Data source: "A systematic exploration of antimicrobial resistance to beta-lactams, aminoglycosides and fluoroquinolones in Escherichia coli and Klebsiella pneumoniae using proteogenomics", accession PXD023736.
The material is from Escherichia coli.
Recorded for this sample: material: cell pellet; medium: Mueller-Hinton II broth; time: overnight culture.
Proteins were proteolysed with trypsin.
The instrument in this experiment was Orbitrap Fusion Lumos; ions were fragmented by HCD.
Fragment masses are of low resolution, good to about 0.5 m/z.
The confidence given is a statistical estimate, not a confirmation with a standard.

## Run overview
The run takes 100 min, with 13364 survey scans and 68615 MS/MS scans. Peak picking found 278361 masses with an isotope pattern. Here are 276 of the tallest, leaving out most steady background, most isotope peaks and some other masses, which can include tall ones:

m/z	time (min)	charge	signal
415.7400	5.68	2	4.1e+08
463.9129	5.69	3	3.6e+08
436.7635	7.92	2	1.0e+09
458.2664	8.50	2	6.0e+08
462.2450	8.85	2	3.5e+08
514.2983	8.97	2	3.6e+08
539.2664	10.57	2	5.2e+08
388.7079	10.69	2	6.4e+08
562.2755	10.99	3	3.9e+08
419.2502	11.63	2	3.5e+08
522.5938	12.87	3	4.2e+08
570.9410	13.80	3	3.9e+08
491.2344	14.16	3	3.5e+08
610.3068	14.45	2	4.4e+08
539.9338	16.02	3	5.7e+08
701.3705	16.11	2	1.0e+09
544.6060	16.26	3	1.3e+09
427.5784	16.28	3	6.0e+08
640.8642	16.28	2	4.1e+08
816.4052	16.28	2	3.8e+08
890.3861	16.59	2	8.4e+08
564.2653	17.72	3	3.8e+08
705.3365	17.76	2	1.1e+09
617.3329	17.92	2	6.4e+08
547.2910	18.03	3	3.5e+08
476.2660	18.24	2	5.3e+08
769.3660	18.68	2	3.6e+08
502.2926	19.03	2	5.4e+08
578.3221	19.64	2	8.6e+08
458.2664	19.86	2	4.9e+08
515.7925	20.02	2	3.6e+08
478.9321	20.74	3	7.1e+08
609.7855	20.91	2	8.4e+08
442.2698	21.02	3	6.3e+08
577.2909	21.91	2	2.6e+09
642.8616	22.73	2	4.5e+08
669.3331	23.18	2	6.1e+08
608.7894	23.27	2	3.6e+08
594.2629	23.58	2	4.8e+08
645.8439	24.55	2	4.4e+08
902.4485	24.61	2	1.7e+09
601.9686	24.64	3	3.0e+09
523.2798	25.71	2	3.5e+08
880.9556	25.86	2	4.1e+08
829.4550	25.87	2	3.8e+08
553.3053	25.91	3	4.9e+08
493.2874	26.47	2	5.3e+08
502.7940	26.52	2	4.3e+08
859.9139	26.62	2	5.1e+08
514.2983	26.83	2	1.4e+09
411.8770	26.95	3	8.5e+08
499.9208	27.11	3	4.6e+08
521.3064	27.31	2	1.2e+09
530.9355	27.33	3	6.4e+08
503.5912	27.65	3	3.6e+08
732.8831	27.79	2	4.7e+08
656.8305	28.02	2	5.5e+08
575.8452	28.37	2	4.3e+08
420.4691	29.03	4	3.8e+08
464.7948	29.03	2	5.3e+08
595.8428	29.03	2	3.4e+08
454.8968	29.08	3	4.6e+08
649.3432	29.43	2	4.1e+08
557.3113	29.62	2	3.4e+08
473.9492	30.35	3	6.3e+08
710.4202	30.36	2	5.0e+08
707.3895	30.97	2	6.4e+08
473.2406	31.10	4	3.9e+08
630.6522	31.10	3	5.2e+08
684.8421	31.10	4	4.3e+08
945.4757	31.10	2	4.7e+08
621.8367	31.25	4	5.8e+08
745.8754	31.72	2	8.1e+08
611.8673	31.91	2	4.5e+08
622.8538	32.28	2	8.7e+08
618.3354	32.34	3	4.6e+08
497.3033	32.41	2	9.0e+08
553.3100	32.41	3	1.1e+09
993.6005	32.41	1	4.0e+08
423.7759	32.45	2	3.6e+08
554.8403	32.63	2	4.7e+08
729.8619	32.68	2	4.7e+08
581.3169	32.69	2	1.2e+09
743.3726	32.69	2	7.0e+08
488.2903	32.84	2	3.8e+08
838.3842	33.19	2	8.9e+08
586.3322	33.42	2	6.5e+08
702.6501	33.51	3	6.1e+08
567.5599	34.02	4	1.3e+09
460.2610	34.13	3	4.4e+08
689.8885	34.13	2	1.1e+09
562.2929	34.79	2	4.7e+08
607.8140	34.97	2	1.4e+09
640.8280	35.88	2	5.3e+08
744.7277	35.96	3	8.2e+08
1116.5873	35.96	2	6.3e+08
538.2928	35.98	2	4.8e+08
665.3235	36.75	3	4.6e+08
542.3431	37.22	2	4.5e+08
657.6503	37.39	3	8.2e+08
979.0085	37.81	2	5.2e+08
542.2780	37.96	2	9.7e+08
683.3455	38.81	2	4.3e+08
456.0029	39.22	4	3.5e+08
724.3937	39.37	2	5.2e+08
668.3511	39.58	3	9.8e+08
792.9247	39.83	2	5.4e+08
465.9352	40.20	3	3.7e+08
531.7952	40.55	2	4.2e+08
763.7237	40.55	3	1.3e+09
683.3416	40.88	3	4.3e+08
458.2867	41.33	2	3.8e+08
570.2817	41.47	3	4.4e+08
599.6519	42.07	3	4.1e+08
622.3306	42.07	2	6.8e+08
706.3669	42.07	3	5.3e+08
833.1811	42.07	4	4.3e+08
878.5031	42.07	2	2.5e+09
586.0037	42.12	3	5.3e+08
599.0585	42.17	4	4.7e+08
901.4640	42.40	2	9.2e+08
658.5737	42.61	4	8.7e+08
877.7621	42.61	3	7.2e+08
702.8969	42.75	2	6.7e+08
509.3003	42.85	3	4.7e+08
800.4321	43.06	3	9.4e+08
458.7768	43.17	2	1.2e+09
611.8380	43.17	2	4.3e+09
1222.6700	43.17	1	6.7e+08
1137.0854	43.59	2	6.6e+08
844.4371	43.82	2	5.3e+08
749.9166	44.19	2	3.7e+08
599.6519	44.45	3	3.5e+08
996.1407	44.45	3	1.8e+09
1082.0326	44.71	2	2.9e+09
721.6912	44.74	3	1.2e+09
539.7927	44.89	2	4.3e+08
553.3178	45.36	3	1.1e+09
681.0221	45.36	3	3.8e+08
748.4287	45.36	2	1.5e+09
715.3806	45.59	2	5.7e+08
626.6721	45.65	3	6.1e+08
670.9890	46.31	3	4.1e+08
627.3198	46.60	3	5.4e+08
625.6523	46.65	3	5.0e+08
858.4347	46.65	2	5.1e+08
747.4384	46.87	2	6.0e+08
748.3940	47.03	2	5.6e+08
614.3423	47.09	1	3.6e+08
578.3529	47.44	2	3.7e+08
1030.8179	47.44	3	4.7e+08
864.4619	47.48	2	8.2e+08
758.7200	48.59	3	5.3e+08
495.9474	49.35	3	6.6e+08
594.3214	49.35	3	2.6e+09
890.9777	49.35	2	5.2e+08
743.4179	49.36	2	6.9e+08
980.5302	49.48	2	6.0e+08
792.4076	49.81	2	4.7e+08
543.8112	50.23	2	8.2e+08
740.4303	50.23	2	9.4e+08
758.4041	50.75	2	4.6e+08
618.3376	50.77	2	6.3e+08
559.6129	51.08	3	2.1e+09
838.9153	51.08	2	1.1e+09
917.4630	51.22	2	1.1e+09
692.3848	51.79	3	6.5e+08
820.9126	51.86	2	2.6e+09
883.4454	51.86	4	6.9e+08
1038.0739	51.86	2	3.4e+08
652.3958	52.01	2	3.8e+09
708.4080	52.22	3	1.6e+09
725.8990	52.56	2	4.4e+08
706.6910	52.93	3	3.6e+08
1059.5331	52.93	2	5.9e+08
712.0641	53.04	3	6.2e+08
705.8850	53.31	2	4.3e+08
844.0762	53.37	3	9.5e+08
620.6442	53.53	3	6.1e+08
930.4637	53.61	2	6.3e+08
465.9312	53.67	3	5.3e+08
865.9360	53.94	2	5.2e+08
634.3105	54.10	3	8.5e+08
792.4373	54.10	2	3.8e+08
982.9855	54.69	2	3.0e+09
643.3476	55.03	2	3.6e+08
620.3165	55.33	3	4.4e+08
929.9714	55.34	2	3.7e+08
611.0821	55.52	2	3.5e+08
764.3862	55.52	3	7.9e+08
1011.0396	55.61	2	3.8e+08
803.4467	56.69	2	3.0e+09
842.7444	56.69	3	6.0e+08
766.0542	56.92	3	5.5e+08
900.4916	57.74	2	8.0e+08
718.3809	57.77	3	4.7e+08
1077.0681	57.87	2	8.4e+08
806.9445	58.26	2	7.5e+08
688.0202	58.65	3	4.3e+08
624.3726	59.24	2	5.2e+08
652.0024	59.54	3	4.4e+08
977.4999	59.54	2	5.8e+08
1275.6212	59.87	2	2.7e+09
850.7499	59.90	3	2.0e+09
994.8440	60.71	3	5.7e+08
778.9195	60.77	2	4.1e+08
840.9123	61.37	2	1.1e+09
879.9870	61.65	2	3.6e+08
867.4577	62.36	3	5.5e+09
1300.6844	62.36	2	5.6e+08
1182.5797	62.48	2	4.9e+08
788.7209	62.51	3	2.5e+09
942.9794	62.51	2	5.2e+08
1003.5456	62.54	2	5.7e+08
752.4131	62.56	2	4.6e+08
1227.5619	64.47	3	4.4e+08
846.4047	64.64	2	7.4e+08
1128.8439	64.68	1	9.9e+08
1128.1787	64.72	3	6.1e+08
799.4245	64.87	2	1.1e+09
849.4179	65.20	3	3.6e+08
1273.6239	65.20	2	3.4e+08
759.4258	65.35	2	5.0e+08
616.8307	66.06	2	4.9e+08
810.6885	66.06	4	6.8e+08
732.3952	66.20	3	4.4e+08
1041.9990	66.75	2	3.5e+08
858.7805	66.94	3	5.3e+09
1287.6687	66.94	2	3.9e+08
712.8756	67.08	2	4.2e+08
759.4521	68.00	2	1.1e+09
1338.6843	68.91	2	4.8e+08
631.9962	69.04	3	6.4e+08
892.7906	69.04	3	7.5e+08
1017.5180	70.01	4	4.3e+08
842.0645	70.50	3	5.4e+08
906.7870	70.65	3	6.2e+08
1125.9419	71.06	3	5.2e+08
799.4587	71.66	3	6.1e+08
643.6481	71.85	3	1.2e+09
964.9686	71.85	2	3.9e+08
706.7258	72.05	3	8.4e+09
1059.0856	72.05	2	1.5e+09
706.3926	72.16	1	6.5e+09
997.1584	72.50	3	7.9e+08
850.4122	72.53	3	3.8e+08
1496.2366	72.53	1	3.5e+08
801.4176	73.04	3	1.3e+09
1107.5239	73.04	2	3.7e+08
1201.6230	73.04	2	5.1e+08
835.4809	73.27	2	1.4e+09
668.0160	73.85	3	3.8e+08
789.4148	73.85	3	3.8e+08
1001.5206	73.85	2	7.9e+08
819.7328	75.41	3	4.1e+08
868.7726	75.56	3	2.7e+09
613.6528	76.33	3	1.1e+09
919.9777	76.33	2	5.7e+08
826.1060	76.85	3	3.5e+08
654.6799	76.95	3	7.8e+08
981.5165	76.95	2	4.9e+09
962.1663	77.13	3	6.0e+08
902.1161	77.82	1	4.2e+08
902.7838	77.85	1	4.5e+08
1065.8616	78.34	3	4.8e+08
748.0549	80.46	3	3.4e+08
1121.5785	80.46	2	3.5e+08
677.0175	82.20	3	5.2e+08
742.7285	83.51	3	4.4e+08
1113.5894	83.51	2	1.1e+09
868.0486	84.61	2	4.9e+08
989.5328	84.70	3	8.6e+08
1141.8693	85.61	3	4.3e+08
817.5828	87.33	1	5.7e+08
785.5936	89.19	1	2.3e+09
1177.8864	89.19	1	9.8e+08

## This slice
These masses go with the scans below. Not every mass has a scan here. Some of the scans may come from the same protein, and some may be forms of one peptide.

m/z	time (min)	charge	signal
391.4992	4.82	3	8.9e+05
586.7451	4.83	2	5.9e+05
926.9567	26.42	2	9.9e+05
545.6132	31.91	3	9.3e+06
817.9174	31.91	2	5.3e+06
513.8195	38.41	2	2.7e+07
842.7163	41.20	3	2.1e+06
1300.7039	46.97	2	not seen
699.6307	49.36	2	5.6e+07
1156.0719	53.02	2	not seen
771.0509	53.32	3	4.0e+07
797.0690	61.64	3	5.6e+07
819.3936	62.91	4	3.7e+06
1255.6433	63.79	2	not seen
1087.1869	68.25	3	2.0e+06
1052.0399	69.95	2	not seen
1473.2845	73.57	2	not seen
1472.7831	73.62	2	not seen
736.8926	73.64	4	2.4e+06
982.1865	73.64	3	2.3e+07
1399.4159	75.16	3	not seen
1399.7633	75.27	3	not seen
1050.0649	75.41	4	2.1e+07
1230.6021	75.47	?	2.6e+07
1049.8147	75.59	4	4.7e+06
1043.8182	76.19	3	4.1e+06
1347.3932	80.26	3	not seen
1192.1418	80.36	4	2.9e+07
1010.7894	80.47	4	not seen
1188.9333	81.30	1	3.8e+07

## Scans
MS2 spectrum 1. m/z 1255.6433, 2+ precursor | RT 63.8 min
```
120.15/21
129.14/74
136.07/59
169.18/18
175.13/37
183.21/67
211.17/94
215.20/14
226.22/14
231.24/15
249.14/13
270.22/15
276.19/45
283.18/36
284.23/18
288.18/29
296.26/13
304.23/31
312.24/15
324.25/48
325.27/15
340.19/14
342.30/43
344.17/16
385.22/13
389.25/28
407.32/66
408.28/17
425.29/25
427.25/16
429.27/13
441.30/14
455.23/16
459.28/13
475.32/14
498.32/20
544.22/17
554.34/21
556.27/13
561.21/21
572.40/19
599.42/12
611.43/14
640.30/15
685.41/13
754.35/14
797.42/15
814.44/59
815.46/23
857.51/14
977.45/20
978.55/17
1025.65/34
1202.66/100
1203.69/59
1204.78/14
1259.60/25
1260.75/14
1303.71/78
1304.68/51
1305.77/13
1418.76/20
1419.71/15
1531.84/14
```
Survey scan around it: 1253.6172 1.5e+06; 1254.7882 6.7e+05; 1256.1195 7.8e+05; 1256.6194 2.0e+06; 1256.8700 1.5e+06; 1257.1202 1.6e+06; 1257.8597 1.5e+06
Peak assignments: y_1 +R (175.13) | y_2 +E (304.23) | y_5 +GAE (561.21) | y_8 +PGV (814.44) | y_9 +Y (977.45) | y_12 +PGA (1202.66) | y_13 +T (1303.71) | y_14 +D (1418.76) | y_15 +I (1531.84) | b_2 +FK (276.19) | b_3 +M (407.32) | b_8 (978.55) | y_8-NH3 (797.42) | b_3-H2O (389.25) | b_5-H2O (599.42) | y_5-NH3 or y_11-H2O^2+ (544.22) | Imm-Y (136.07) | b_3 iso1 (408.28) | y_8 iso1 (815.46) | y_12 iso1 (1203.69) | y_13 iso1 (1304.68) | y_14 iso1 (1419.71)
Peptide: FKMPIITFIDTPGAYPGVGAEER at M+1 (99%)
From: Acetyl-coenzyme A carboxylase carboxyl transferase subunit alpha (accA, P0ABD6)

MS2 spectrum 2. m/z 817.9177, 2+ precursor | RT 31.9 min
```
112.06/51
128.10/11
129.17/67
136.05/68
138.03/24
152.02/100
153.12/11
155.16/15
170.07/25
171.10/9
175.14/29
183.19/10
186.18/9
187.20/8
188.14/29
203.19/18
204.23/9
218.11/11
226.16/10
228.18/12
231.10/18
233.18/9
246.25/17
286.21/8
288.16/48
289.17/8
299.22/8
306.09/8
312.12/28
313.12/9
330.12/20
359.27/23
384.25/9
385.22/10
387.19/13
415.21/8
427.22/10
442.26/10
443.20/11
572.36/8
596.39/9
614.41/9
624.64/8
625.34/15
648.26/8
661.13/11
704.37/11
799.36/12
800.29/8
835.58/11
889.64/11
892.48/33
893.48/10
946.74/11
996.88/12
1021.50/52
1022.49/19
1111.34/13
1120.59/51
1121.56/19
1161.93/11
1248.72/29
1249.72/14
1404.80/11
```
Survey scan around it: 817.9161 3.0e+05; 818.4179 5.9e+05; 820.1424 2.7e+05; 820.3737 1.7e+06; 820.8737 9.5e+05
Peak assignments: y_1 +R (175.14) | y_2 +A (246.25) | y_6 (704.37) | y_7 +M (835.58) | y_8 +G (892.48) | y_9 +E (1021.50) | y_10 +V (1120.59) | y_11 +K (1248.72) | y_13 +GV (1404.80) | b_2 +VM (231.10) | b_3 +G (288.16) | b_4 +V (387.19) | b_6 +KV (614.41) | y_2-H2O (228.18) | b_6-H2O (596.39) | a_2 (203.19) | a_4 (359.27) | y_8 iso1 (893.48) | y_9 iso1 (1022.49) | y_10 iso1 (1121.56) | y_11 iso1 (1249.72)
Peptide: VMGVKVEGMSLEEAR (99%)
From: Lactaldehyde reductase (fucO, P0A9S2)

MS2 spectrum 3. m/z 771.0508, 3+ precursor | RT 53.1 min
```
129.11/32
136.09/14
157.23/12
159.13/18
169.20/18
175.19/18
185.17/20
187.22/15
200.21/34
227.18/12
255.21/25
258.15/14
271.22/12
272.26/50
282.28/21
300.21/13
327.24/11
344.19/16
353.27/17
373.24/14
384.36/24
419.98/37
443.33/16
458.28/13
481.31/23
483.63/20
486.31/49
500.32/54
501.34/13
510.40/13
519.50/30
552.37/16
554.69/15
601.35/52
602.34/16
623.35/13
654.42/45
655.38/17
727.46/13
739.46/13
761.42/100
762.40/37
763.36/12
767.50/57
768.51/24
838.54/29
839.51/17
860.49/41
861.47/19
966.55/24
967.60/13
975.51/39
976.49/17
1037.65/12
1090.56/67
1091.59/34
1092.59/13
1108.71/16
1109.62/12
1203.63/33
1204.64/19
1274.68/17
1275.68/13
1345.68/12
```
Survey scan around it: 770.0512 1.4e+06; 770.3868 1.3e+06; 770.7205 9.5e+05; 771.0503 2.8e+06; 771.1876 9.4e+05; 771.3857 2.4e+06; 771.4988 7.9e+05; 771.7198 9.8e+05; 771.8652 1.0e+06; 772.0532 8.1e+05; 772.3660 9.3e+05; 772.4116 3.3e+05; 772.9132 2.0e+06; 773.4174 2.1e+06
Peak assignments: y_1 +R (175.19) | y_2 +P (272.26) | y_4 +GN (443.33) | y_5 +G (500.32) | y_6 +T (601.35) | y_7 +C[Carbamidomethyl] (761.42) | y_8 +V (860.49) | y_9 +D (975.51) | y_10 +D (1090.56) | y_11 +L (1203.63) | y_12 +A (1274.68) | y_13 +A (1345.68) | b_2 +KE (258.15) | b_3 +D (373.24) | b_3^2+ (187.22) | b_4 +I (486.31) | b_6 +PA (654.42) | b_7 +L (767.50) | b_7^2+ (384.36) | b_8 +A (838.54) | b_8^2+ (419.98) | b_9 +Q (966.55) | b_10 +A (1037.65) | b_10^2+ (519.50) | b_11 +A (1108.71) | y_1-H2O (157.23) | y_2-NH3 (255.21) | a_4 (458.28) | a_7 (739.46) | y_5 iso1 (501.34) | b_6 iso1 (655.38) | y_7 iso1 (762.40) | b_7 iso1 (768.51) | b_8 iso1 (839.51) | y_8 iso1 (861.47) | b_9 iso1 (967.60) | y_9 iso1 (976.49) | y_10 iso1 (1091.59) | b_11 iso1 (1109.62) | y_11 iso1 (1204.64) | y_12 iso1 (1275.68)
Peptide: KEDIPALAQAALDDVC[Carbamidomethyl]TGGNPR (99%)
From: Lactaldehyde reductase (fucO, P0A9S2)

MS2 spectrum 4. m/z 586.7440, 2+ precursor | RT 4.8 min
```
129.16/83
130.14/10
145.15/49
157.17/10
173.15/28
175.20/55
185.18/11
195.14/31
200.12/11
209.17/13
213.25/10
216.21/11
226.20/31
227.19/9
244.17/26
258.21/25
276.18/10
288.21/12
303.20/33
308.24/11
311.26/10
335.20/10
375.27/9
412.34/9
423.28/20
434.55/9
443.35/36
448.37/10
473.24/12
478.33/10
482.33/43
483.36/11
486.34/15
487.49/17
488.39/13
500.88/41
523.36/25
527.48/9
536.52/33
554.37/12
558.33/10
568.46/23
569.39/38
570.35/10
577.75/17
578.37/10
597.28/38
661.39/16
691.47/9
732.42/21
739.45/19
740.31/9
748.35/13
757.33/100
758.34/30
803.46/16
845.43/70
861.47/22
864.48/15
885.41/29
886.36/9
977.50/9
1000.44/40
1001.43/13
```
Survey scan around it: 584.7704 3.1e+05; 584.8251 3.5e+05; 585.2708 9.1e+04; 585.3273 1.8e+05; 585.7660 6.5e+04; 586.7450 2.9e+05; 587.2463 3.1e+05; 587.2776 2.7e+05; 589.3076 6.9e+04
Peak assignments: y_1 +R (175.20) | y_2 +C[Carbamidomethyl] (335.20) | y_3 +F (482.33) | y_4 +D (597.28) | y_5 +C[Carbamidomethyl] (757.33) | y_6 +K (885.41) | y_6^2+ (443.35) | y_7 +D (1000.44) | y_7^2+ (500.88) | y_8^2+ +A (536.52) | b_2 +TA (173.15) | b_3 +D (288.21) | b_6 +KC[Carbamidomethyl]D (691.47) | y_1-H2O (157.17) | b_5-H2O (558.33) | a_2 (145.15) | precursor-H2O^2+ (577.75) | y_3 iso1 (483.36) | y_5 iso1 (758.34) | y_6 iso1 (886.36) | y_7 iso1 (1001.43)
Peptide: TADKC[Carbamidomethyl]DFC[Carbamidomethyl]R (99%)
From: Protein NrfC (nrfC, P0AAK8)

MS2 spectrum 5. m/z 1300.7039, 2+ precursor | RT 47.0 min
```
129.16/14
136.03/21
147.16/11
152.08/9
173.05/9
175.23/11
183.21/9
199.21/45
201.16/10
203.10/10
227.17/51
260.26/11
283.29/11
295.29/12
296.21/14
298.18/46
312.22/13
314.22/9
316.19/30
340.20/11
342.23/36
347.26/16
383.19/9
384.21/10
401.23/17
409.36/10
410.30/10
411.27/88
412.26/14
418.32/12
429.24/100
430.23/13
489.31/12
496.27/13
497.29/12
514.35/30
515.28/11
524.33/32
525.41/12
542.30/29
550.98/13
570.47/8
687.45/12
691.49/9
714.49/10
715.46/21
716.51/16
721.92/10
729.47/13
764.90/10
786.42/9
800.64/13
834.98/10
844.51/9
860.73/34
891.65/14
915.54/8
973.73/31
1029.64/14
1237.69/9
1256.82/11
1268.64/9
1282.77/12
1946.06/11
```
Peak assignments: y_1 +K (147.16) | y_2 +L (260.26) | y_3 +S (347.26) | y_4 +A (418.32) | y_5 +A (489.31) | y_7 +AM (691.49) | y_17^2+ (860.73) | y_19 +PE (1946.06) | y_19^2+ (973.73) | b_2 +LI (227.17) | b_3 +D (342.23) | b_4 +S (429.24) | b_5 +I (542.30) | y_1-H2O (129.16) | b_4-H2O (411.27) | b_5-H2O (524.33) | a_2 (199.21) | a_3 (314.22) | a_5 (514.35) | a_4 or y_4-NH3 (401.23) | b_4-H2O iso1 (412.26) | b_4 iso1 (430.23) | b_5-H2O iso1 (525.41)
Peptide: LIDSIIPEPLGGAHRNPEAMAASLK (99%)
From: Acetyl-coenzyme A carboxylase carboxyl transferase subunit alpha (accA, P0ABD6)

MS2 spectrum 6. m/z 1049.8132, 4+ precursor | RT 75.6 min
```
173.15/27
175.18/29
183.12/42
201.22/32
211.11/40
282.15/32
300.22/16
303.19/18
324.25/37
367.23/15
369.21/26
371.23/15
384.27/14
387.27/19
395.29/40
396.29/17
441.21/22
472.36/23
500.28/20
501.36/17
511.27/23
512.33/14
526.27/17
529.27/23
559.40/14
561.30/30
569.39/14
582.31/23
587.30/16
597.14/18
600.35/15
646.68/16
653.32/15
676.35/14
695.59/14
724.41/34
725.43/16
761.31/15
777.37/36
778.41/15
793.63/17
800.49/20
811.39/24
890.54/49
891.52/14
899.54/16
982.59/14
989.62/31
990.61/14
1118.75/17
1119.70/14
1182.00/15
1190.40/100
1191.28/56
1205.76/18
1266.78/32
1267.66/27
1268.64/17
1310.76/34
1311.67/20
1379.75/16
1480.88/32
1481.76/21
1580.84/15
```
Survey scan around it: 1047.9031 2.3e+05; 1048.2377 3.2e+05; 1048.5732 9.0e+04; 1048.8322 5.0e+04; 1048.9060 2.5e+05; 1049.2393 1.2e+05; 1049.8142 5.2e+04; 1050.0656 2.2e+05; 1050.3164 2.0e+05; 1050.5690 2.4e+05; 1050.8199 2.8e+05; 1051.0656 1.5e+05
Peak assignments: y_1 +R (175.18) | y_2 +K (303.19) | y_4 +EE (561.30) | y_5 +D (676.35) | y_6 +T (777.37) | y_7 +I (890.54) | y_8 +V (989.62) | y_10 +NY (1266.78) | y_11 +I (1379.75) | y_12 +T (1480.88) | y_22^2+ (1190.40) | b_2 +SL (201.22) | b_4 +EG (387.27) | b_5 +L (500.28) | b_6 +S (587.30) | b_9 +PTN (899.54) | b_13 (1310.76) | b_2-H2O (183.12) | b_4-H2O (369.21) | b_6-H2O (569.39) | a_2 (173.15) | a_5 (472.36) | a_6 (559.40) | y_6 iso1 (778.41) | y_7 iso1 (891.52) | y_8 iso1 (990.61) | y_10 iso1 (1267.66) | b_13 iso1 (1311.67) | y_12 iso1 (1481.76)
Peptide: SLEGLSPTNKPSVPILAIPTTAGTAAEVTINYVITDEEKR (90%)
From: Lactaldehyde reductase (fucO, P0A9S2)

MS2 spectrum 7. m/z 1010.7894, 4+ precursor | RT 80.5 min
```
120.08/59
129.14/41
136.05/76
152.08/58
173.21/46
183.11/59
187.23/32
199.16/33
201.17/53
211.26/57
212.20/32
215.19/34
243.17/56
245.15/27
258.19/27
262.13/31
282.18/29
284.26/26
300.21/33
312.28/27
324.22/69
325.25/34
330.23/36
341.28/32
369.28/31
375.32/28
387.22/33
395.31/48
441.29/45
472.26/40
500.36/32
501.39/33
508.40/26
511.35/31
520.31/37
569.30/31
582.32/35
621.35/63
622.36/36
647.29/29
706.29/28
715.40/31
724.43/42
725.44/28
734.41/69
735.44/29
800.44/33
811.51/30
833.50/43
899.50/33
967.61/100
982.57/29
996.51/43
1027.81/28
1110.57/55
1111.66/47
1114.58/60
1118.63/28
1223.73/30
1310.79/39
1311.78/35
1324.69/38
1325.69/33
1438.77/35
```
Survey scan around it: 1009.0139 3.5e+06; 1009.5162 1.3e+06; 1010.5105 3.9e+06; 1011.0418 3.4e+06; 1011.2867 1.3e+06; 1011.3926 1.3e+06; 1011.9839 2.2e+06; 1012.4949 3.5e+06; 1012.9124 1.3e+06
Compared with scan 6, this peptide measures about 156.10 Da lighter. Shared peaks include that scan's b_2, b_4, b_5, b_9 and b_13. Moved by the same mass: scan 6's y_5 to 520.31 (y_4 here), y_6 to 621.35 (y_5 here), y_7 to 734.41 (y_6 here), y_8 to 833.50 (y_7 here), y_10 to 1110.57 (y_9 here).
Peak assignments: y_4 (520.31) | y_5 +T (621.35) | y_6 +I (734.41) | y_7 +V (833.50) | y_8 +Y (996.51) | y_9 +N (1110.57) | y_10 +I (1223.73) | y_11 +T (1324.69) | b_2 +SL (201.17) | b_3 +E (330.23) | b_4 +G (387.22) | b_5 +L (500.36) | b_9 (899.50) | b_13 (1310.79) | y_1-H2O (129.14) | y_2-H2O (258.19) | b_3-H2O (312.28) | b_4-H2O (369.28) | b_6-H2O (569.30) | a_2 (173.21) | Imm-Y (136.05) | y_6 iso1 (735.44) | y_9 iso1 (1111.66) | b_13 iso1 (1311.78) | y_11 iso1 (1325.69)
Peptide: SLEGLSPTNKPSVPILAIPTTAGTAAEVTINYVITDEEK (90%)
From: Lactaldehyde reductase (fucO, P0A9S2)

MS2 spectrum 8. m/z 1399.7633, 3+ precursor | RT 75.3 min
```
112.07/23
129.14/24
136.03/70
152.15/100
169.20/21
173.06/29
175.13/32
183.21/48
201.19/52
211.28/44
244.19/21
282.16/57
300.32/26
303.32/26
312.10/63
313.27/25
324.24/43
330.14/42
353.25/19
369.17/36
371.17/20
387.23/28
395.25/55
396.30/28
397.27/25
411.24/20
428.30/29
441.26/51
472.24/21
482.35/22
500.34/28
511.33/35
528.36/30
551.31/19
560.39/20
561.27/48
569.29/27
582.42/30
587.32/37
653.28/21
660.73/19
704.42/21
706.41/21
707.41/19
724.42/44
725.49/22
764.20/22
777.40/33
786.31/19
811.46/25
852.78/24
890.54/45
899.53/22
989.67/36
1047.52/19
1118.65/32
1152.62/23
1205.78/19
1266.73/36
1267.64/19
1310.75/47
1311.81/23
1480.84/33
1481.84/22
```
Peak assignments: y_1 +R (175.13) | y_2 +K (303.32) | y_2^2+ (152.15) | y_4 +EE (561.27) | y_6 +TD (777.40) | y_7 +I (890.54) | y_8 +V (989.67) | y_9 +Y (1152.62) | y_10 +N (1266.73) | y_12 +TI (1480.84) | b_2 +SL (201.19) | b_3 +E (330.14) | b_4 +G (387.23) | b_5 +L (500.34) | b_6 +S (587.32) | b_9 +PTN (899.53) | b_13 (1310.75) | b_14^2+ +P (704.42) | b_5-H2O (482.35) | b_6-H2O (569.29) | Imm-Y (136.03) | y_10 iso1 (1267.64) | b_13 iso1 (1311.81) | y_12 iso1 (1481.84)
Peptide: SLEGLSPTNKPSVPILAIPTTAGTAAEVTINYVITDEEKR at M+1 (85%)
From: Lactaldehyde reductase (fucO, P0A9S2)

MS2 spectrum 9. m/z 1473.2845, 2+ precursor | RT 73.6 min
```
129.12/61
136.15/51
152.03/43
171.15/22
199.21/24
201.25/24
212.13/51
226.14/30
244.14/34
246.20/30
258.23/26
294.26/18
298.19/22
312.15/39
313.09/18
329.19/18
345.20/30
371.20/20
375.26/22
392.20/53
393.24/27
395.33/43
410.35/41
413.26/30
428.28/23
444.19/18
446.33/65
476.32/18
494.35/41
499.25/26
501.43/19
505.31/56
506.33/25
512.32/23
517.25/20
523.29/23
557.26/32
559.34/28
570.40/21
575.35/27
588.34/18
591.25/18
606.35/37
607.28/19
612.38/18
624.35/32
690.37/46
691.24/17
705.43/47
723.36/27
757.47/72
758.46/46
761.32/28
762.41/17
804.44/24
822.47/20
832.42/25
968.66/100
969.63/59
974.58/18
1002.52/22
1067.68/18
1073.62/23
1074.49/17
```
Peak assignments: y_2 +VK (246.20) | y_3 +V (345.20) | y_4 +T (446.33) | y_5 +I (559.34) | y_7 +PT (757.47) | y_9 +PN (968.66) | y_10 +V (1067.68) | b_2 +VT (201.25) | b_4 +DK (444.19) | b_5 +M (575.35) | b_6 +D (690.37) | b_7 +A (761.32) | b_8 +A (832.42) | b_10 +GL (1002.52) | b_11 +A (1073.62) | y_1-H2O (129.12) | y_4-H2O (428.28) | b_3-H2O (298.19) | b_5-H2O (557.26) | a_8 (804.44) | a_10 (974.58) | Imm-Y (136.15) | b_6 iso1 (691.24) | y_7 iso1 (758.46) | b_7 iso1 (762.41) | y_9 iso1 (969.63) | b_11 iso1 (1074.49)
Peptide: VTDKMDAAGLAWAIYDGVVPNPTITVVK at M+1 (99%)
From: Lactaldehyde reductase (fucO, P0A9S2)

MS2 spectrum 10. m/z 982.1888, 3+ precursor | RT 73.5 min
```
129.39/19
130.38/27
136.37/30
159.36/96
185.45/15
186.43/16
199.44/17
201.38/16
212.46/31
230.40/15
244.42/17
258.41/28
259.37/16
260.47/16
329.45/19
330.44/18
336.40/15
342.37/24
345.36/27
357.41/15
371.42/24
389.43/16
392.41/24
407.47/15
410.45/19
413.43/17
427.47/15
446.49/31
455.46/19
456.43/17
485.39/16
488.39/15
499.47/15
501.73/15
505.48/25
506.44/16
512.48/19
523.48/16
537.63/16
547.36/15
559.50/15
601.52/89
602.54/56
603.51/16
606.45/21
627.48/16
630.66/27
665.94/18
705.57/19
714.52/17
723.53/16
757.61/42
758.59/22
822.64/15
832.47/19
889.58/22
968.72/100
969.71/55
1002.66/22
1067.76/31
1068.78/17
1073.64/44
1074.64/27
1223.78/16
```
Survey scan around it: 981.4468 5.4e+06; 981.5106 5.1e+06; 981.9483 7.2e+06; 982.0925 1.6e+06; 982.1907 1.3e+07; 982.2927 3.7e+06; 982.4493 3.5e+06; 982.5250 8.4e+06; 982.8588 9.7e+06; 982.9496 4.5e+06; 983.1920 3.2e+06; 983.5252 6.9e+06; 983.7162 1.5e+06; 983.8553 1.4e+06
Peak assignments: y_3 +VVK (345.36) | y_4 +T (446.49) | y_5 +I (559.50) | y_7 +PT (757.61) | y_9 +PN (968.72) | y_10 +V (1067.76) | y_12 +GV (1223.78) | b_2 +VT (201.38) | b_8 (832.47) | b_9 +G (889.58) | b_10 +L (1002.66) | b_11 +A (1073.64) | b_11^2+ (537.63) | b_12^2+ +W (630.66) | b_13^2+ +A (665.94) | a_5 (547.36) | Imm-W (159.36) | y_7 iso1 (758.59) | y_9 iso1 (969.71) | y_10 iso1 (1068.78) | b_11 iso1 (1074.64)
Peptide: VTDKMDAAGLAWAIYDGVVPNPTITVVK (99%)
From: Lactaldehyde reductase (fucO, P0A9S2)

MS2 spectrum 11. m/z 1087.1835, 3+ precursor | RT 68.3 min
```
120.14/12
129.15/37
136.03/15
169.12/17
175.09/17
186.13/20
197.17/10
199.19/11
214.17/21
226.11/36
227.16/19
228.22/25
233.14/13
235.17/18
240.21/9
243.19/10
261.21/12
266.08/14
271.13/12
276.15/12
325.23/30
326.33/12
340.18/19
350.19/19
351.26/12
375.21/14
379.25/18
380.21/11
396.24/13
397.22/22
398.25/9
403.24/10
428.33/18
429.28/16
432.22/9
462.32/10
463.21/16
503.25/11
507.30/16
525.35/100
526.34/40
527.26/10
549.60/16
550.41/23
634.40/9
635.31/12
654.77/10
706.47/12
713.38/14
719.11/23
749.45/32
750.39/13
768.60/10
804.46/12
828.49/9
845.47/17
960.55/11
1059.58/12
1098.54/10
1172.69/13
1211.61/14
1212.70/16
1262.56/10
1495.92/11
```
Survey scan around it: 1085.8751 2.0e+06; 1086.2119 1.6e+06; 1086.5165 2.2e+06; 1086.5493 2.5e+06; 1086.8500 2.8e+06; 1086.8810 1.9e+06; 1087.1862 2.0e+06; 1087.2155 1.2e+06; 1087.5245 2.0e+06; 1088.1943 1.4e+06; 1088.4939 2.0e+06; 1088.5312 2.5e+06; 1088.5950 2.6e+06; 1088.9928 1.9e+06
Peak assignments: y_4 (428.33) | y_5 +P (525.35) | y_7 +GM (713.38) | y_8 +D (828.49) | b_2 +KF (276.15) | b_5 +VC[Carbamidomethyl]V (634.40) | b_6 +D (749.45) | b_9 +PHD (1098.54) | b_10 +I (1211.61) | b_11^2+ +P (654.77) | b_14^2+ +Q[Deamidated]VA (804.46) | y_1-H2O (129.15) | y_2-NH3 (243.19) | b_3 or b_6^2+ (375.21) | y_5-H2O or a_4 (507.30) | Imm-F (120.14) | y_5 iso1 (526.34) | b_6 iso1 (750.39)
Peptide: KFVC[Carbamidomethyl]VDPHDIPQ[Deamidated]VAFIDADMMDGMPPALK at M+1 (80%); alternatively KFVC[Carbamidomethyl]VDPHDIPQVAFIDADMMDGMPPALK at M+2 (5%)
A deamidated peptide is hard to tell from a heavier isotope of the unmodified one.
From: Lactaldehyde reductase (fucO, P0A9S2)

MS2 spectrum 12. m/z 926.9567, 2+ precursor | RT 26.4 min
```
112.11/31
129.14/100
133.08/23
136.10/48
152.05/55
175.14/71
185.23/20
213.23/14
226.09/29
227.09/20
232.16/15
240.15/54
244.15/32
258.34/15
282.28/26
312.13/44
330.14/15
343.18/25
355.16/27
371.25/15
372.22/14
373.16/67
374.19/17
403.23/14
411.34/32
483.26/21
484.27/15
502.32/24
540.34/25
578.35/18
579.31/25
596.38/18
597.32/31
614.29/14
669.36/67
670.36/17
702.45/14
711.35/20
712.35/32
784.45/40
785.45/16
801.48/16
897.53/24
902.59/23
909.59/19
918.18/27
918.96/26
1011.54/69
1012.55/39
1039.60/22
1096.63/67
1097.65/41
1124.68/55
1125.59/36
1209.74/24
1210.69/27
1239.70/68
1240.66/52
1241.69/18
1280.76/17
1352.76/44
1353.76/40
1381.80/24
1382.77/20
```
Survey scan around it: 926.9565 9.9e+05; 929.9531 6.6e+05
Peak assignments: y_1 +R (175.14) | y_2 +H (312.13) | y_3 +V (411.34) | y_4 +E (540.34) | y_5 +E (669.36) | y_6 +D (784.45) | y_7 +I (897.53) | y_8 +N (1011.54) | y_9 +I (1124.68) | y_10 +D (1239.70) | y_11 +L (1352.76) | b_2 +QD (244.15) | b_3 +E (373.16) | b_5 +KL (614.29) | b_2-H2O (226.09) | b_3-H2O (355.16) | b_4-H2O (483.26) | b_5-H2O (596.38) | b_5-NH3 (597.32) | b_6-H2O (711.35) | b_6-NH3 (712.35) | precursor-H2O^2+ (918.18) | b_3 iso1 (374.19) | y_5 iso1 (670.36) | y_6 iso1 (785.45) | y_8 iso1 (1012.55) | y_9 iso1 (1125.59) | y_10 iso1 (1240.66) | y_11 iso1 (1353.76)
Peptide: QDEKLDINIDEEVHR (99%)
From: Acetyl-coenzyme A carboxylase carboxyl transferase subunit alpha (accA, P0ABD6)

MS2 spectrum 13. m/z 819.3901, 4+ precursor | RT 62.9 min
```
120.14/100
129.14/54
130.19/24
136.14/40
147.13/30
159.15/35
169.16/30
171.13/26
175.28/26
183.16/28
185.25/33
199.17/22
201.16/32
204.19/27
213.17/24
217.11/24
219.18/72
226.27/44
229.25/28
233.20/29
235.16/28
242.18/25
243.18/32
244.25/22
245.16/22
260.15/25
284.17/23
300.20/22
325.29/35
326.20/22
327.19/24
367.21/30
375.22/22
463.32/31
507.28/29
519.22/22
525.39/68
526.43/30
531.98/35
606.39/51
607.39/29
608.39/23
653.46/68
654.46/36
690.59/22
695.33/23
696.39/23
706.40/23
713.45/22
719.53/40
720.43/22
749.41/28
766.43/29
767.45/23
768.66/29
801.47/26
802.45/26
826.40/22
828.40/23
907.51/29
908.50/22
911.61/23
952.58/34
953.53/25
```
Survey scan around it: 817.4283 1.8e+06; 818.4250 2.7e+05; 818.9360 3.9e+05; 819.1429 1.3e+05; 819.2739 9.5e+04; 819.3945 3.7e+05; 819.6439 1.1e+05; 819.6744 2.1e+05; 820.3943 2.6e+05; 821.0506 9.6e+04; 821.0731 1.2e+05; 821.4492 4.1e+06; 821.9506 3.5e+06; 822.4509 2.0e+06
Peak assignments: y_1 +K (147.13) | y_2 +L (260.15) | y_5 +PPA (525.39) | y_7 +GM (713.45) | y_8 +D (828.40) | b_6 (749.41) | b_10^2+ (606.39) | b_12^2+ +PQ[Deamidated] (719.53) | y_1-H2O (129.14) | y_2-H2O (242.18) | y_7-NH3 (696.39) | b_3 or b_6^2+ (375.22) | y_5-H2O or a_4 (507.28) | Imm-F (120.14) | y_5 iso1 (526.43)
Peptide: KFVC[Carbamidomethyl]VDPHDIPQ[Deamidated]VAFIDADMM[Oxidation]DGMPPALK (30%); alternatively KFVC[Carbamidomethyl]VDPHDIPQVAFIDADM[Oxidation]MDGMPPALK at M+1 (30%); alternatively KFVC[Carbamidomethyl]VDPHDIPQ[Deamidated]VAFIDADM[Oxidation]MDGMPPALK (30%)
From: Lactaldehyde reductase (fucO, P0A9S2)

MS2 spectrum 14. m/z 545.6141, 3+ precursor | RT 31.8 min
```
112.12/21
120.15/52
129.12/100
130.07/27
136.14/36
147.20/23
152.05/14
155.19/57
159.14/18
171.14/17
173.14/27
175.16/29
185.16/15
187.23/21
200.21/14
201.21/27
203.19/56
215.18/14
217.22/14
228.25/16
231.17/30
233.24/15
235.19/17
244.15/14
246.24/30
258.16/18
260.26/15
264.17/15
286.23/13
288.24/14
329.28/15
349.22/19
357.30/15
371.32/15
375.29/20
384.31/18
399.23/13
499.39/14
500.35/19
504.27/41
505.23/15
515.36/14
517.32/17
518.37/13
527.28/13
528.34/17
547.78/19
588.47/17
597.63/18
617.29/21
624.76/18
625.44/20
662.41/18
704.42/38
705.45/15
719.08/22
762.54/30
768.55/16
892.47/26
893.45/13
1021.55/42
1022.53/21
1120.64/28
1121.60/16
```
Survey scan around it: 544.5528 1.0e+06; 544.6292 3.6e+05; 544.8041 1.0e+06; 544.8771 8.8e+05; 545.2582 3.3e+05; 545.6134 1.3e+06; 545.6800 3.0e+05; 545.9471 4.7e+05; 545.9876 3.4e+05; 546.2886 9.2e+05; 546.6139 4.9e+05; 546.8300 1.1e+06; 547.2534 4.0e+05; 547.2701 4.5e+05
The same neutral mass as scan 2, in a different charge state and at about the same time. Shared peaks include scan 2's b_2, b_3, y_1, y_2, y_6, y_8, y_9 and y_10.
Peak assignments: y_1 +R (175.16) | y_2 +A (246.24) | y_3 +E (375.29) | y_4 +E (504.27) | y_5 +L (617.29) | y_6 +S (704.42) | y_8 +GM (892.47) | y_9 +E (1021.55) | y_10 +V (1120.64) | y_11^2+ +K (624.76) | y_14^2+ +MGV (768.55) | b_2 +VM (231.17) | b_3 +G (288.24) | b_5 +VK (515.36) | b_5^2+ (258.16) | y_2-H2O (228.25) | a_2 (203.19) | a_3 (260.26) | y_4 iso1 (505.23) | y_6 iso1 (705.45) | y_8 iso1 (893.45) | y_9 iso1 (1022.53) | y_10 iso1 (1121.60)
Peptide: VMGVKVEGMSLEEAR (99%)
From: Lactaldehyde reductase (fucO, P0A9S2)

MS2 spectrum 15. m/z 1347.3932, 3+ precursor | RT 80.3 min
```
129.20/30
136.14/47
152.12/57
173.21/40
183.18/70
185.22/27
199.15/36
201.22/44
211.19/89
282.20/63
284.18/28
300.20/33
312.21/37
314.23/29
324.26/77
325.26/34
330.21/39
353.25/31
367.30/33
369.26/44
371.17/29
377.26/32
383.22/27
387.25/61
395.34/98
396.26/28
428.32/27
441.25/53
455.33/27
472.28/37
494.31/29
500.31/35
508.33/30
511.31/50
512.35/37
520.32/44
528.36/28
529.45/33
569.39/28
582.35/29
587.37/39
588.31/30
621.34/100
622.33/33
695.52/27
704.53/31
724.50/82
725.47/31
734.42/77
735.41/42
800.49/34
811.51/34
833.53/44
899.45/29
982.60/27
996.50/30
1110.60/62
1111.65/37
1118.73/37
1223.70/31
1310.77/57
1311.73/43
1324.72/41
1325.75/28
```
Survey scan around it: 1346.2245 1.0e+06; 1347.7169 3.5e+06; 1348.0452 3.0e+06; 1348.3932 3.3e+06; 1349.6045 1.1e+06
The same neutral mass as scan 7, at another charge and at about the same time. Recurring here: that scan's y_4, y_5, y_6, y_7, y_8, y_9, y_10 and y_11.
Peak assignments: y_4 (520.32) | y_5 +T (621.34) | y_6 +I (734.42) | y_7 +V (833.53) | y_8 +Y (996.50) | y_9 +N (1110.60) | y_10 +I (1223.70) | y_11 +T (1324.72) | b_2 +SL (201.22) | b_3 +E (330.21) | b_4 +G (387.25) | b_5 +L (500.31) | b_6 +S (587.37) | b_9 +PTN (899.45) | b_13 (1310.77) | b_14^2+ +P (704.53) | y_1-H2O (129.20) | b_2-H2O (183.18) | b_3-H2O (312.21) | b_4-H2O (369.26) | b_6-H2O (569.39) | b_14-H2O^2+ (695.52) | a_2 (173.21) | Imm-Y (136.14) | y_5 iso1 (622.33) | y_6 iso1 (735.41) | y_9 iso1 (1111.65) | b_13 iso1 (1311.73) | y_11 iso1 (1325.75)
Peptide: SLEGLSPTNKPSVPILAIPTTAGTAAEVTINYVITDEEK (90%)
From: Lactaldehyde reductase (fucO, P0A9S2)

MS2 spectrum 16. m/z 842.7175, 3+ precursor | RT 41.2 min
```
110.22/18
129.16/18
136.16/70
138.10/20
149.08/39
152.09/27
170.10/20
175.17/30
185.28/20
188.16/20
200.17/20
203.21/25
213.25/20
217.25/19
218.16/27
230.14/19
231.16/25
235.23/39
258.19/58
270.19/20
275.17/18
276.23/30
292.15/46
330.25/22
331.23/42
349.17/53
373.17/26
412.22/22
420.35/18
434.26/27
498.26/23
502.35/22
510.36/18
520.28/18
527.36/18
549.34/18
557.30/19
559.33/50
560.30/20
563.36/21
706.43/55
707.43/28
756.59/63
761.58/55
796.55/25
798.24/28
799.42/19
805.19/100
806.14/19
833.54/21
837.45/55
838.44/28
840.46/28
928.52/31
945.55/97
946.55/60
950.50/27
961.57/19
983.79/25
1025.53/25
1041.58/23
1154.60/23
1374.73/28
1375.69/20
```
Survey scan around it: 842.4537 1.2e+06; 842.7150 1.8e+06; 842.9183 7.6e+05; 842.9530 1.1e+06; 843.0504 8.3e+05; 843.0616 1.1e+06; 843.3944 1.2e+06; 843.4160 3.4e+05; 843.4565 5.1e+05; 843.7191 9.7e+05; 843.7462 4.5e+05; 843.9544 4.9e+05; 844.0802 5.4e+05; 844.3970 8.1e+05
Peak assignments: y_1 +R (175.17) | y_2 +T (276.23) | y_3^2+ +E (203.21) | y_4 +P (502.35) | y_5 +G (559.33) | y_6 +F (706.43) | y_7 +M (837.45) | y_8 +L (950.50) | y_9^2+ +Y (557.30) | y_2-H2O (258.19) | Imm-H (110.22) | Imm-Y (136.16) | y_5 iso1 (560.30) | y_7 iso1 (838.44)
Peptide: GTPAHSAVNYQDGDYLMFGPETR (90%)
From: tRNA (cytidine(34)-2'-O)-methyltransferase (yibK, A0A9Q7EBJ9)

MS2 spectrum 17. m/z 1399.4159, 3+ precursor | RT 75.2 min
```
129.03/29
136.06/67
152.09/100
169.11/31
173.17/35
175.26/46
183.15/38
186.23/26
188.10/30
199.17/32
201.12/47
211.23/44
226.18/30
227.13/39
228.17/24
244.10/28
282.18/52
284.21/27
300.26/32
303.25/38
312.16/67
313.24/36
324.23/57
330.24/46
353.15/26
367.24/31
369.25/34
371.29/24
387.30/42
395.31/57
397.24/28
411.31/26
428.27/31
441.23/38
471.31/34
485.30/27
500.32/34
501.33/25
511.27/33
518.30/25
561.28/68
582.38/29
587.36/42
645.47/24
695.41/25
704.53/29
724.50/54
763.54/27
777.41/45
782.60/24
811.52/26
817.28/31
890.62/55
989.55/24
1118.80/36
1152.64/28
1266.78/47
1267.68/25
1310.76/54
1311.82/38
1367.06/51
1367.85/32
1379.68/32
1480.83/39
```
The same neutral mass as scan 6, in a different charge state and at about the same time. The peaks in common include scan 6's y_2, y_4, y_6, y_7, y_8, y_10, y_11 and y_12.
Peak assignments: y_1 +R (175.26) | y_2 +K (303.25) | y_4 +EE (561.28) | y_6 +TD (777.41) | y_7 +I (890.62) | y_8 +V (989.55) | y_9 +Y (1152.64) | y_10 +N (1266.78) | y_11 +I (1379.68) | y_12 +T (1480.83) | b_2 +SL (201.12) | b_3 +E (330.24) | b_4 +G (387.30) | b_5 +L (500.32) | b_6 +S (587.36) | b_13 (1310.76) | b_14^2+ +P (704.53) | b_2-H2O (183.15) | b_4-H2O (369.25) | b_14-H2O^2+ (695.41) | a_2 (173.17) | Imm-Y (136.06) | y_10 iso1 (1267.68) | b_13 iso1 (1311.82)
Peptide: SLEGLSPTNKPSVPILAIPTTAGTAAEVTINYVITDEEKR (90%)
From: Lactaldehyde reductase (fucO, P0A9S2)

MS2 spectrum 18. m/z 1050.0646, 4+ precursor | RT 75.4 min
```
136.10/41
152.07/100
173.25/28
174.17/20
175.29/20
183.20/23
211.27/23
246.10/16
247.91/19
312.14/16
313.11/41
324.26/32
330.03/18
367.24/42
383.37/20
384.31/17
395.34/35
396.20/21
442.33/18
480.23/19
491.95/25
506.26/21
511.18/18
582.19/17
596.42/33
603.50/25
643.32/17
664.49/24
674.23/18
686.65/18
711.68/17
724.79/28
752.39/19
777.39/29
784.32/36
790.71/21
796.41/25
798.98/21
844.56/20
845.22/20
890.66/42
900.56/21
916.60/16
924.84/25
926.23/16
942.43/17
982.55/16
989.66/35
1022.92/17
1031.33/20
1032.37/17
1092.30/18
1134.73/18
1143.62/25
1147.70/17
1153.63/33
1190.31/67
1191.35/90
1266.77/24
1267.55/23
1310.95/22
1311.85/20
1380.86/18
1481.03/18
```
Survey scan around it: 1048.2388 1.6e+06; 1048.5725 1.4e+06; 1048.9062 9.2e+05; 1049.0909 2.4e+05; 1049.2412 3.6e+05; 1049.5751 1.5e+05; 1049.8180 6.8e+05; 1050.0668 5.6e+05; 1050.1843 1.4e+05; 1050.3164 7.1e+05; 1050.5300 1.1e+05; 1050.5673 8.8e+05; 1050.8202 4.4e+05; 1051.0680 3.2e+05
Peak assignments: y_2^2+ +KR (152.07) | y_6 (777.39) | y_7 +I (890.66) | y_8 +V (989.66) | y_10 +NY (1266.77) | y_12 +TI (1481.03) | y_13^2+ +V (790.71) | y_16^2+ +AAE (926.23) | y_22^2+ (1190.31) | b_13 (1310.95) | y_9-H2O (1134.73) | b_2-H2O (183.20) | a_2 (173.25) | Imm-Y (136.10) | b_13 iso1 (1311.85)
Peptide: SLEGLSPTNKPSVPILAIPTTAGTAAEVTINYVITDEEKR at M+1 (55%); alternatively SLEGLSPTN[Deamidated]KPSVPILAIPTTAGTAAEVTINYVITDEEKR (20%); alternatively SLEGLSPTNKPSVPILAIPTTAGTAAEVTIN[Deamidated]YVITDEEKR (5%)
From: Lactaldehyde reductase (fucO, P0A9S2)

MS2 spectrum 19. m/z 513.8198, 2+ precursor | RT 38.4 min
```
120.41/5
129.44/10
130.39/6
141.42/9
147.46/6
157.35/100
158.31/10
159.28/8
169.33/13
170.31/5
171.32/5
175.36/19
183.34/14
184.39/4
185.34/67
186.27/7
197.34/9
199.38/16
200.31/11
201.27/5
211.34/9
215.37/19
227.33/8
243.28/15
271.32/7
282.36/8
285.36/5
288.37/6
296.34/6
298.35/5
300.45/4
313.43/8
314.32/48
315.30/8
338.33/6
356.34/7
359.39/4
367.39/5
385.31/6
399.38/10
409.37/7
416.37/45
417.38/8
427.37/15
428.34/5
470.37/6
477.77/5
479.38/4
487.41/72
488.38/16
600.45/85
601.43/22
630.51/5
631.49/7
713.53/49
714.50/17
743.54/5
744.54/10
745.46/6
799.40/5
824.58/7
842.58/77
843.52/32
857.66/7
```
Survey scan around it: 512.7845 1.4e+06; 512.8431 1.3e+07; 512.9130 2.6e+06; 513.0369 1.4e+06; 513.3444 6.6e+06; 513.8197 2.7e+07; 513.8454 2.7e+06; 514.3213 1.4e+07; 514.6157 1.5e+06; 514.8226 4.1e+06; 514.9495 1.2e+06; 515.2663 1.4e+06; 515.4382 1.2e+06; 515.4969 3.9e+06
Peak assignments: y_1 +R (175.36) | y_2 +L (288.37) | y_3 +A (359.39) | y_4 +G (416.37) | y_5 +A (487.41) | y_6 +I (600.45) | y_7 +I (713.53) | y_8 +E (842.58) | b_2 +AI (185.34) | b_3 +E (314.32) | b_4 +I (427.37) | y_2-NH3 (271.32) | y_5-NH3 (470.37) | b_3-H2O (296.34) | b_4-H2O (409.37) | a_2 or y_1-H2O (157.35) | a_4 or y_4-NH3 (399.38) | y_4 iso1 (417.38) | b_4 iso1 (428.34) | y_5 iso1 (488.38) | y_6 iso1 (601.43) | y_7 iso1 (714.50) | y_8 iso1 (843.52)
Peptide: AIEIIAGALR (99%)
From: Lactaldehyde reductase (fucO, P0A9S2)

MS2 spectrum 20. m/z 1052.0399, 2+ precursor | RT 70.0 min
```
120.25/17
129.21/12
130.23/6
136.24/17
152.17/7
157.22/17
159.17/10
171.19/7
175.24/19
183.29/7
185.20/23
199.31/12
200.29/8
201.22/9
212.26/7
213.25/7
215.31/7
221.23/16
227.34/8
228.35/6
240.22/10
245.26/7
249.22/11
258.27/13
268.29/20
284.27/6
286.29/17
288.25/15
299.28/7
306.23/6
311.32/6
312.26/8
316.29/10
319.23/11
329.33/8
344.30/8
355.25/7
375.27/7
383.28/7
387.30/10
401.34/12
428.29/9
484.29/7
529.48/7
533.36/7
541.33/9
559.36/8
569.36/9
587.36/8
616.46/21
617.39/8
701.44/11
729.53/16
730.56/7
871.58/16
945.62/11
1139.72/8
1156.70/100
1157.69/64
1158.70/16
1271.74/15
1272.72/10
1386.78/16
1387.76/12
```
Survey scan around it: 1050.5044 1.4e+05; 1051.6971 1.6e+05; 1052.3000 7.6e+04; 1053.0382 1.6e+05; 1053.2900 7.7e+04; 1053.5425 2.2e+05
Peak assignments: y_1 +R (175.24) | y_2 +L (288.25) | y_3 +L (401.34) | y_4 +Q (529.48) | y_5 +S (616.46) | y_6 +I (729.53) | y_8 +SE (945.62) | y_10 +PN (1156.70) | y_11 +D (1271.74) | y_12 +D (1386.78) | b_2 +AL (185.20) | b_3 +T (286.29) | y_3-H2O (383.28) | y_10-NH3 (1139.72) | b_3-H2O (268.29) | b_6-NH3 (587.36) | a_3 (258.27) | a_2 or y_1-H2O (157.22) | Imm-F (120.25) | y_5 iso1 (617.39) | y_6 iso1 (730.56) | y_10 iso1 (1157.69) | y_11 iso1 (1272.72) | y_12 iso1 (1387.76)
Peptide: ALTFGNLDDPNSEISQLLR (99%)
From: Protein NrfC (nrfC, P0AAK8)

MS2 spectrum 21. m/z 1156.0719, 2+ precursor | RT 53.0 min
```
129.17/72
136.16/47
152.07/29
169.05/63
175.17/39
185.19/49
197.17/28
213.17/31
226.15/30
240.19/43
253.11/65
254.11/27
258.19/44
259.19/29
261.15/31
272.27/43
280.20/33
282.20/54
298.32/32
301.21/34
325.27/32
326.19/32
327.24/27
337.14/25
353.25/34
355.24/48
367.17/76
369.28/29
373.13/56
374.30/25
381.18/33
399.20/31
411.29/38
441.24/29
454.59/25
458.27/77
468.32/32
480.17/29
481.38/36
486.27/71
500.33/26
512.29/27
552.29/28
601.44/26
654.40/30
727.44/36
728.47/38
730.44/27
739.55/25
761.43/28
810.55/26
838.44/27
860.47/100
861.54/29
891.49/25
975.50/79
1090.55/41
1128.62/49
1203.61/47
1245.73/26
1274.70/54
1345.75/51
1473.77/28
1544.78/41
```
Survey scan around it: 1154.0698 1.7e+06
The same neutral mass as scan 3, at another charge and at about the same time. Shared peaks include that scan's y_6, y_7, y_8, y_9, y_10, y_11, y_12 and y_13.
Peak assignments: y_1 +R (175.17) | y_2 +P (272.27) | y_5 +GGN (500.33) | y_6 +T (601.44) | y_7 +C[Carbamidomethyl] (761.43) | y_8 +V (860.47) | y_9 +D (975.50) | y_10 +D (1090.55) | y_11 +L (1203.61) | y_12 +A (1274.70) | y_13 +A (1345.75) | y_14 +Q (1473.77) | y_15 +A (1544.78) | b_2 +KE (258.19) | b_3 +D (373.13) | b_4 +I (486.27) | b_6 +PA (654.40) | b_8 +LA (838.44) | y_3-NH3 (369.28) | b_2-H2O (240.19) | b_3-H2O (355.24) | b_4-H2O (468.32) | a_4 (458.27) | a_7 (739.55) | a_8 (810.55) | y_8 iso1 (861.54)
Peptide: KEDIPALAQAALDDVC[Carbamidomethyl]TGGNPR (99%)
From: Lactaldehyde reductase (fucO, P0A9S2)

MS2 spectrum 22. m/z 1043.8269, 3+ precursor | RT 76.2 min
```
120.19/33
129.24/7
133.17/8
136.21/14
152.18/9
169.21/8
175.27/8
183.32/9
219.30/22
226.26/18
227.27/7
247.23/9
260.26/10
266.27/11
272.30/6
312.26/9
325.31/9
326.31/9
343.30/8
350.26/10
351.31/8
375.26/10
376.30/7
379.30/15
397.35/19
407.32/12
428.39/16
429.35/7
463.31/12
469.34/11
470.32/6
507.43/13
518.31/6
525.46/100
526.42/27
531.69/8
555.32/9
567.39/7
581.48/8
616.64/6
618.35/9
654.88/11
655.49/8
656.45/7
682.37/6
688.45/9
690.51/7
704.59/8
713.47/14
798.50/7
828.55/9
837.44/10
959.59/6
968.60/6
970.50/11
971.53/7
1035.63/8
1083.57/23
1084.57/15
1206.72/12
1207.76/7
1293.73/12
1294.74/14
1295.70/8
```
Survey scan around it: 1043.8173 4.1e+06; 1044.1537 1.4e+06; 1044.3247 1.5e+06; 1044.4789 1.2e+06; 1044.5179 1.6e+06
Peak assignments: y_2 +LK (260.26) | y_4 +PA (428.39) | y_5 +P (525.46) | y_7 +GM (713.47) | y_8 +D (828.55) | y_9 +M (959.59) | y_22^2+ (1206.72) | b_2 +FV (247.23) | b_3 +C[Carbamidomethyl] (407.32) | b_8 (970.50) | b_9 +I (1083.57) | b_11^2+ +PQ (654.88) | b_12^2+ +V (704.59) | y_1-H2O (129.24) | y_5-H2O (507.43) | a_2 (219.30) | a_3 (379.30) | b_7-H2O or y_23^3+ (837.44) | Imm-F (120.19) | y_5 iso1 (526.42) | b_8 iso1 (971.53) | b_9 iso1 (1084.57)
Peptide: FVC[Carbamidomethyl]VDPHDIPQVAFIDADMMDGMPPALK (99%)
From: Lactaldehyde reductase (fucO, P0A9S2)

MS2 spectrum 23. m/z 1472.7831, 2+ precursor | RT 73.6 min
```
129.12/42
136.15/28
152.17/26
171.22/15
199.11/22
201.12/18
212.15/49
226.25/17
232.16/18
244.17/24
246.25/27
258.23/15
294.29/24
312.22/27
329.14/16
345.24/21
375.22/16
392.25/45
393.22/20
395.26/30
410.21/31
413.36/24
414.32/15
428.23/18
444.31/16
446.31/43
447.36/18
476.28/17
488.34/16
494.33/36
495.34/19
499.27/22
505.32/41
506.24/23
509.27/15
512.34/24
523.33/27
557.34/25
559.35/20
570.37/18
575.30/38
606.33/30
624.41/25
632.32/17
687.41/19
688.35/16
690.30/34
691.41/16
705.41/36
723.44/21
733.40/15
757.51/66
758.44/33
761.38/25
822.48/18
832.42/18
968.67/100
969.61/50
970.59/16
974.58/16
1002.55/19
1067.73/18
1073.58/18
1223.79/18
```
Same neutral mass as scan 10, in a different charge state and at about the same time. The peaks in common include scan 10's b_11, y_3, y_4, y_5, y_7, y_9, y_10 and y_12.
Peak assignments: y_2 +VK (246.25) | y_3 +V (345.24) | y_4 +T (446.31) | y_5 +I (559.35) | y_7 +PT (757.51) | y_9 +PN (968.67) | y_10 +V (1067.73) | y_12 +GV (1223.79) | b_2 +VT (201.12) | b_4 +DK (444.31) | b_5 +M (575.30) | b_6 +D (690.30) | b_7 +A (761.38) | b_8 +A (832.42) | b_10 +GL (1002.55) | b_11 +A (1073.58) | y_1-H2O (129.12) | b_5-H2O (557.34) | a_7 (733.40) | a_10 (974.58) | Imm-Y (136.15) | b_6 iso1 (691.41) | y_7 iso1 (758.44) | y_9 iso1 (969.61)
Peptide: VTDKMDAAGLAWAIYDGVVPNPTITVVK (99%)
From: Lactaldehyde reductase (fucO, P0A9S2)

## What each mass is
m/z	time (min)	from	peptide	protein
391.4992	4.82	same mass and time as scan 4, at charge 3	TADKC[Carbamidomethyl]DFC[Carbamidomethyl]R	nrfC
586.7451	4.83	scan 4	TADKC[Carbamidomethyl]DFC[Carbamidomethyl]R	nrfC
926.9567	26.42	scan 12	QDEKLDINIDEEVHR	accA
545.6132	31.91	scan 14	VMGVKVEGMSLEEAR	fucO
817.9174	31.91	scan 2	VMGVKVEGMSLEEAR	fucO
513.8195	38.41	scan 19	AIEIIAGALR	fucO
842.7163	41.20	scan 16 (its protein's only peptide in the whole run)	GTPAHSAVNYQDGDYLMFGPETR	yibK (rests on one peptide)
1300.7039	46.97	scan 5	LIDSIIPEPLGGAHRNPEAMAASLK	accA
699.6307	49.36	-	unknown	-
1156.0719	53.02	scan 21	KEDIPALAQAALDDVC[Carbamidomethyl]TGGNPR	fucO
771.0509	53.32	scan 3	KEDIPALAQAALDDVC[Carbamidomethyl]TGGNPR	fucO
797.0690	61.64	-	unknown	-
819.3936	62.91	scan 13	KFVC[Carbamidomethyl]VDPHDIPQ[Deamidated]VAFIDADMM[Oxidation]DGMPPALK (modification uncertain)	fucO
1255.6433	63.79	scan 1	FKMPIITFIDTPGAYPGVGAEER at M+1	accA
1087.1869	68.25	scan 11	KFVC[Carbamidomethyl]VDPHDIPQ[Deamidated]VAFIDADMMDGMPPALK at M+1 (uncertain)	fucO
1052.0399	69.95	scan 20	ALTFGNLDDPNSEISQLLR	nrfC
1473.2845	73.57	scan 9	VTDKMDAAGLAWAIYDGVVPNPTITVVK at M+1	fucO
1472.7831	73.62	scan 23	VTDKMDAAGLAWAIYDGVVPNPTITVVK	fucO
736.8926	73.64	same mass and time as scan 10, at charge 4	VTDKMDAAGLAWAIYDGVVPNPTITVVK	fucO
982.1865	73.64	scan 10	VTDKMDAAGLAWAIYDGVVPNPTITVVK	fucO
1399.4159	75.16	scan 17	SLEGLSPTNKPSVPILAIPTTAGTAAEVTINYVITDEEKR	fucO
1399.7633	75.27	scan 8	SLEGLSPTNKPSVPILAIPTTAGTAAEVTINYVITDEEKR at M+1	fucO
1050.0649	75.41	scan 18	SLEGLSPTNKPSVPILAIPTTAGTAAEVTINYVITDEEKR at M+1 (modification uncertain)	fucO
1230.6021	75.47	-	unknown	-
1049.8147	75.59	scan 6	SLEGLSPTNKPSVPILAIPTTAGTAAEVTINYVITDEEKR	fucO
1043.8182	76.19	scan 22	FVC[Carbamidomethyl]VDPHDIPQVAFIDADMMDGMPPALK	fucO
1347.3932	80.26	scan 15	SLEGLSPTNKPSVPILAIPTTAGTAAEVTINYVITDEEK	fucO
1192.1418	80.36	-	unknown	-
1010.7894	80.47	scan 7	SLEGLSPTNKPSVPILAIPTTAGTAAEVTINYVITDEEK	fucO
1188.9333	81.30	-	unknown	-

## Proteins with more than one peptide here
- Scans 1, 5 and 12: 3 peptides of Acetyl-coenzyme A carboxylase carboxyl transferase subunit alpha (accA, P0ABD6). These scans cover residues 28-42, 153-175 and 263-287 of its 319 residues.
- Scans 2, 3, 6, 7, 8, 9, 10, 11, 13, 14, 15, 17, 18, 19, 21, 22 and 23: 8 peptides of Lactaldehyde reductase (fucO, P0A9S2). These scans cover residues 50-77, 120-159, 161-189, 220-229, 305-319 and 346-367 of its 382 residues.
- Scans 4 and 20: 2 peptides of Protein NrfC (nrfC, P0AAK8). These scans cover residues 148-156 and 176-194 of its 223 residues.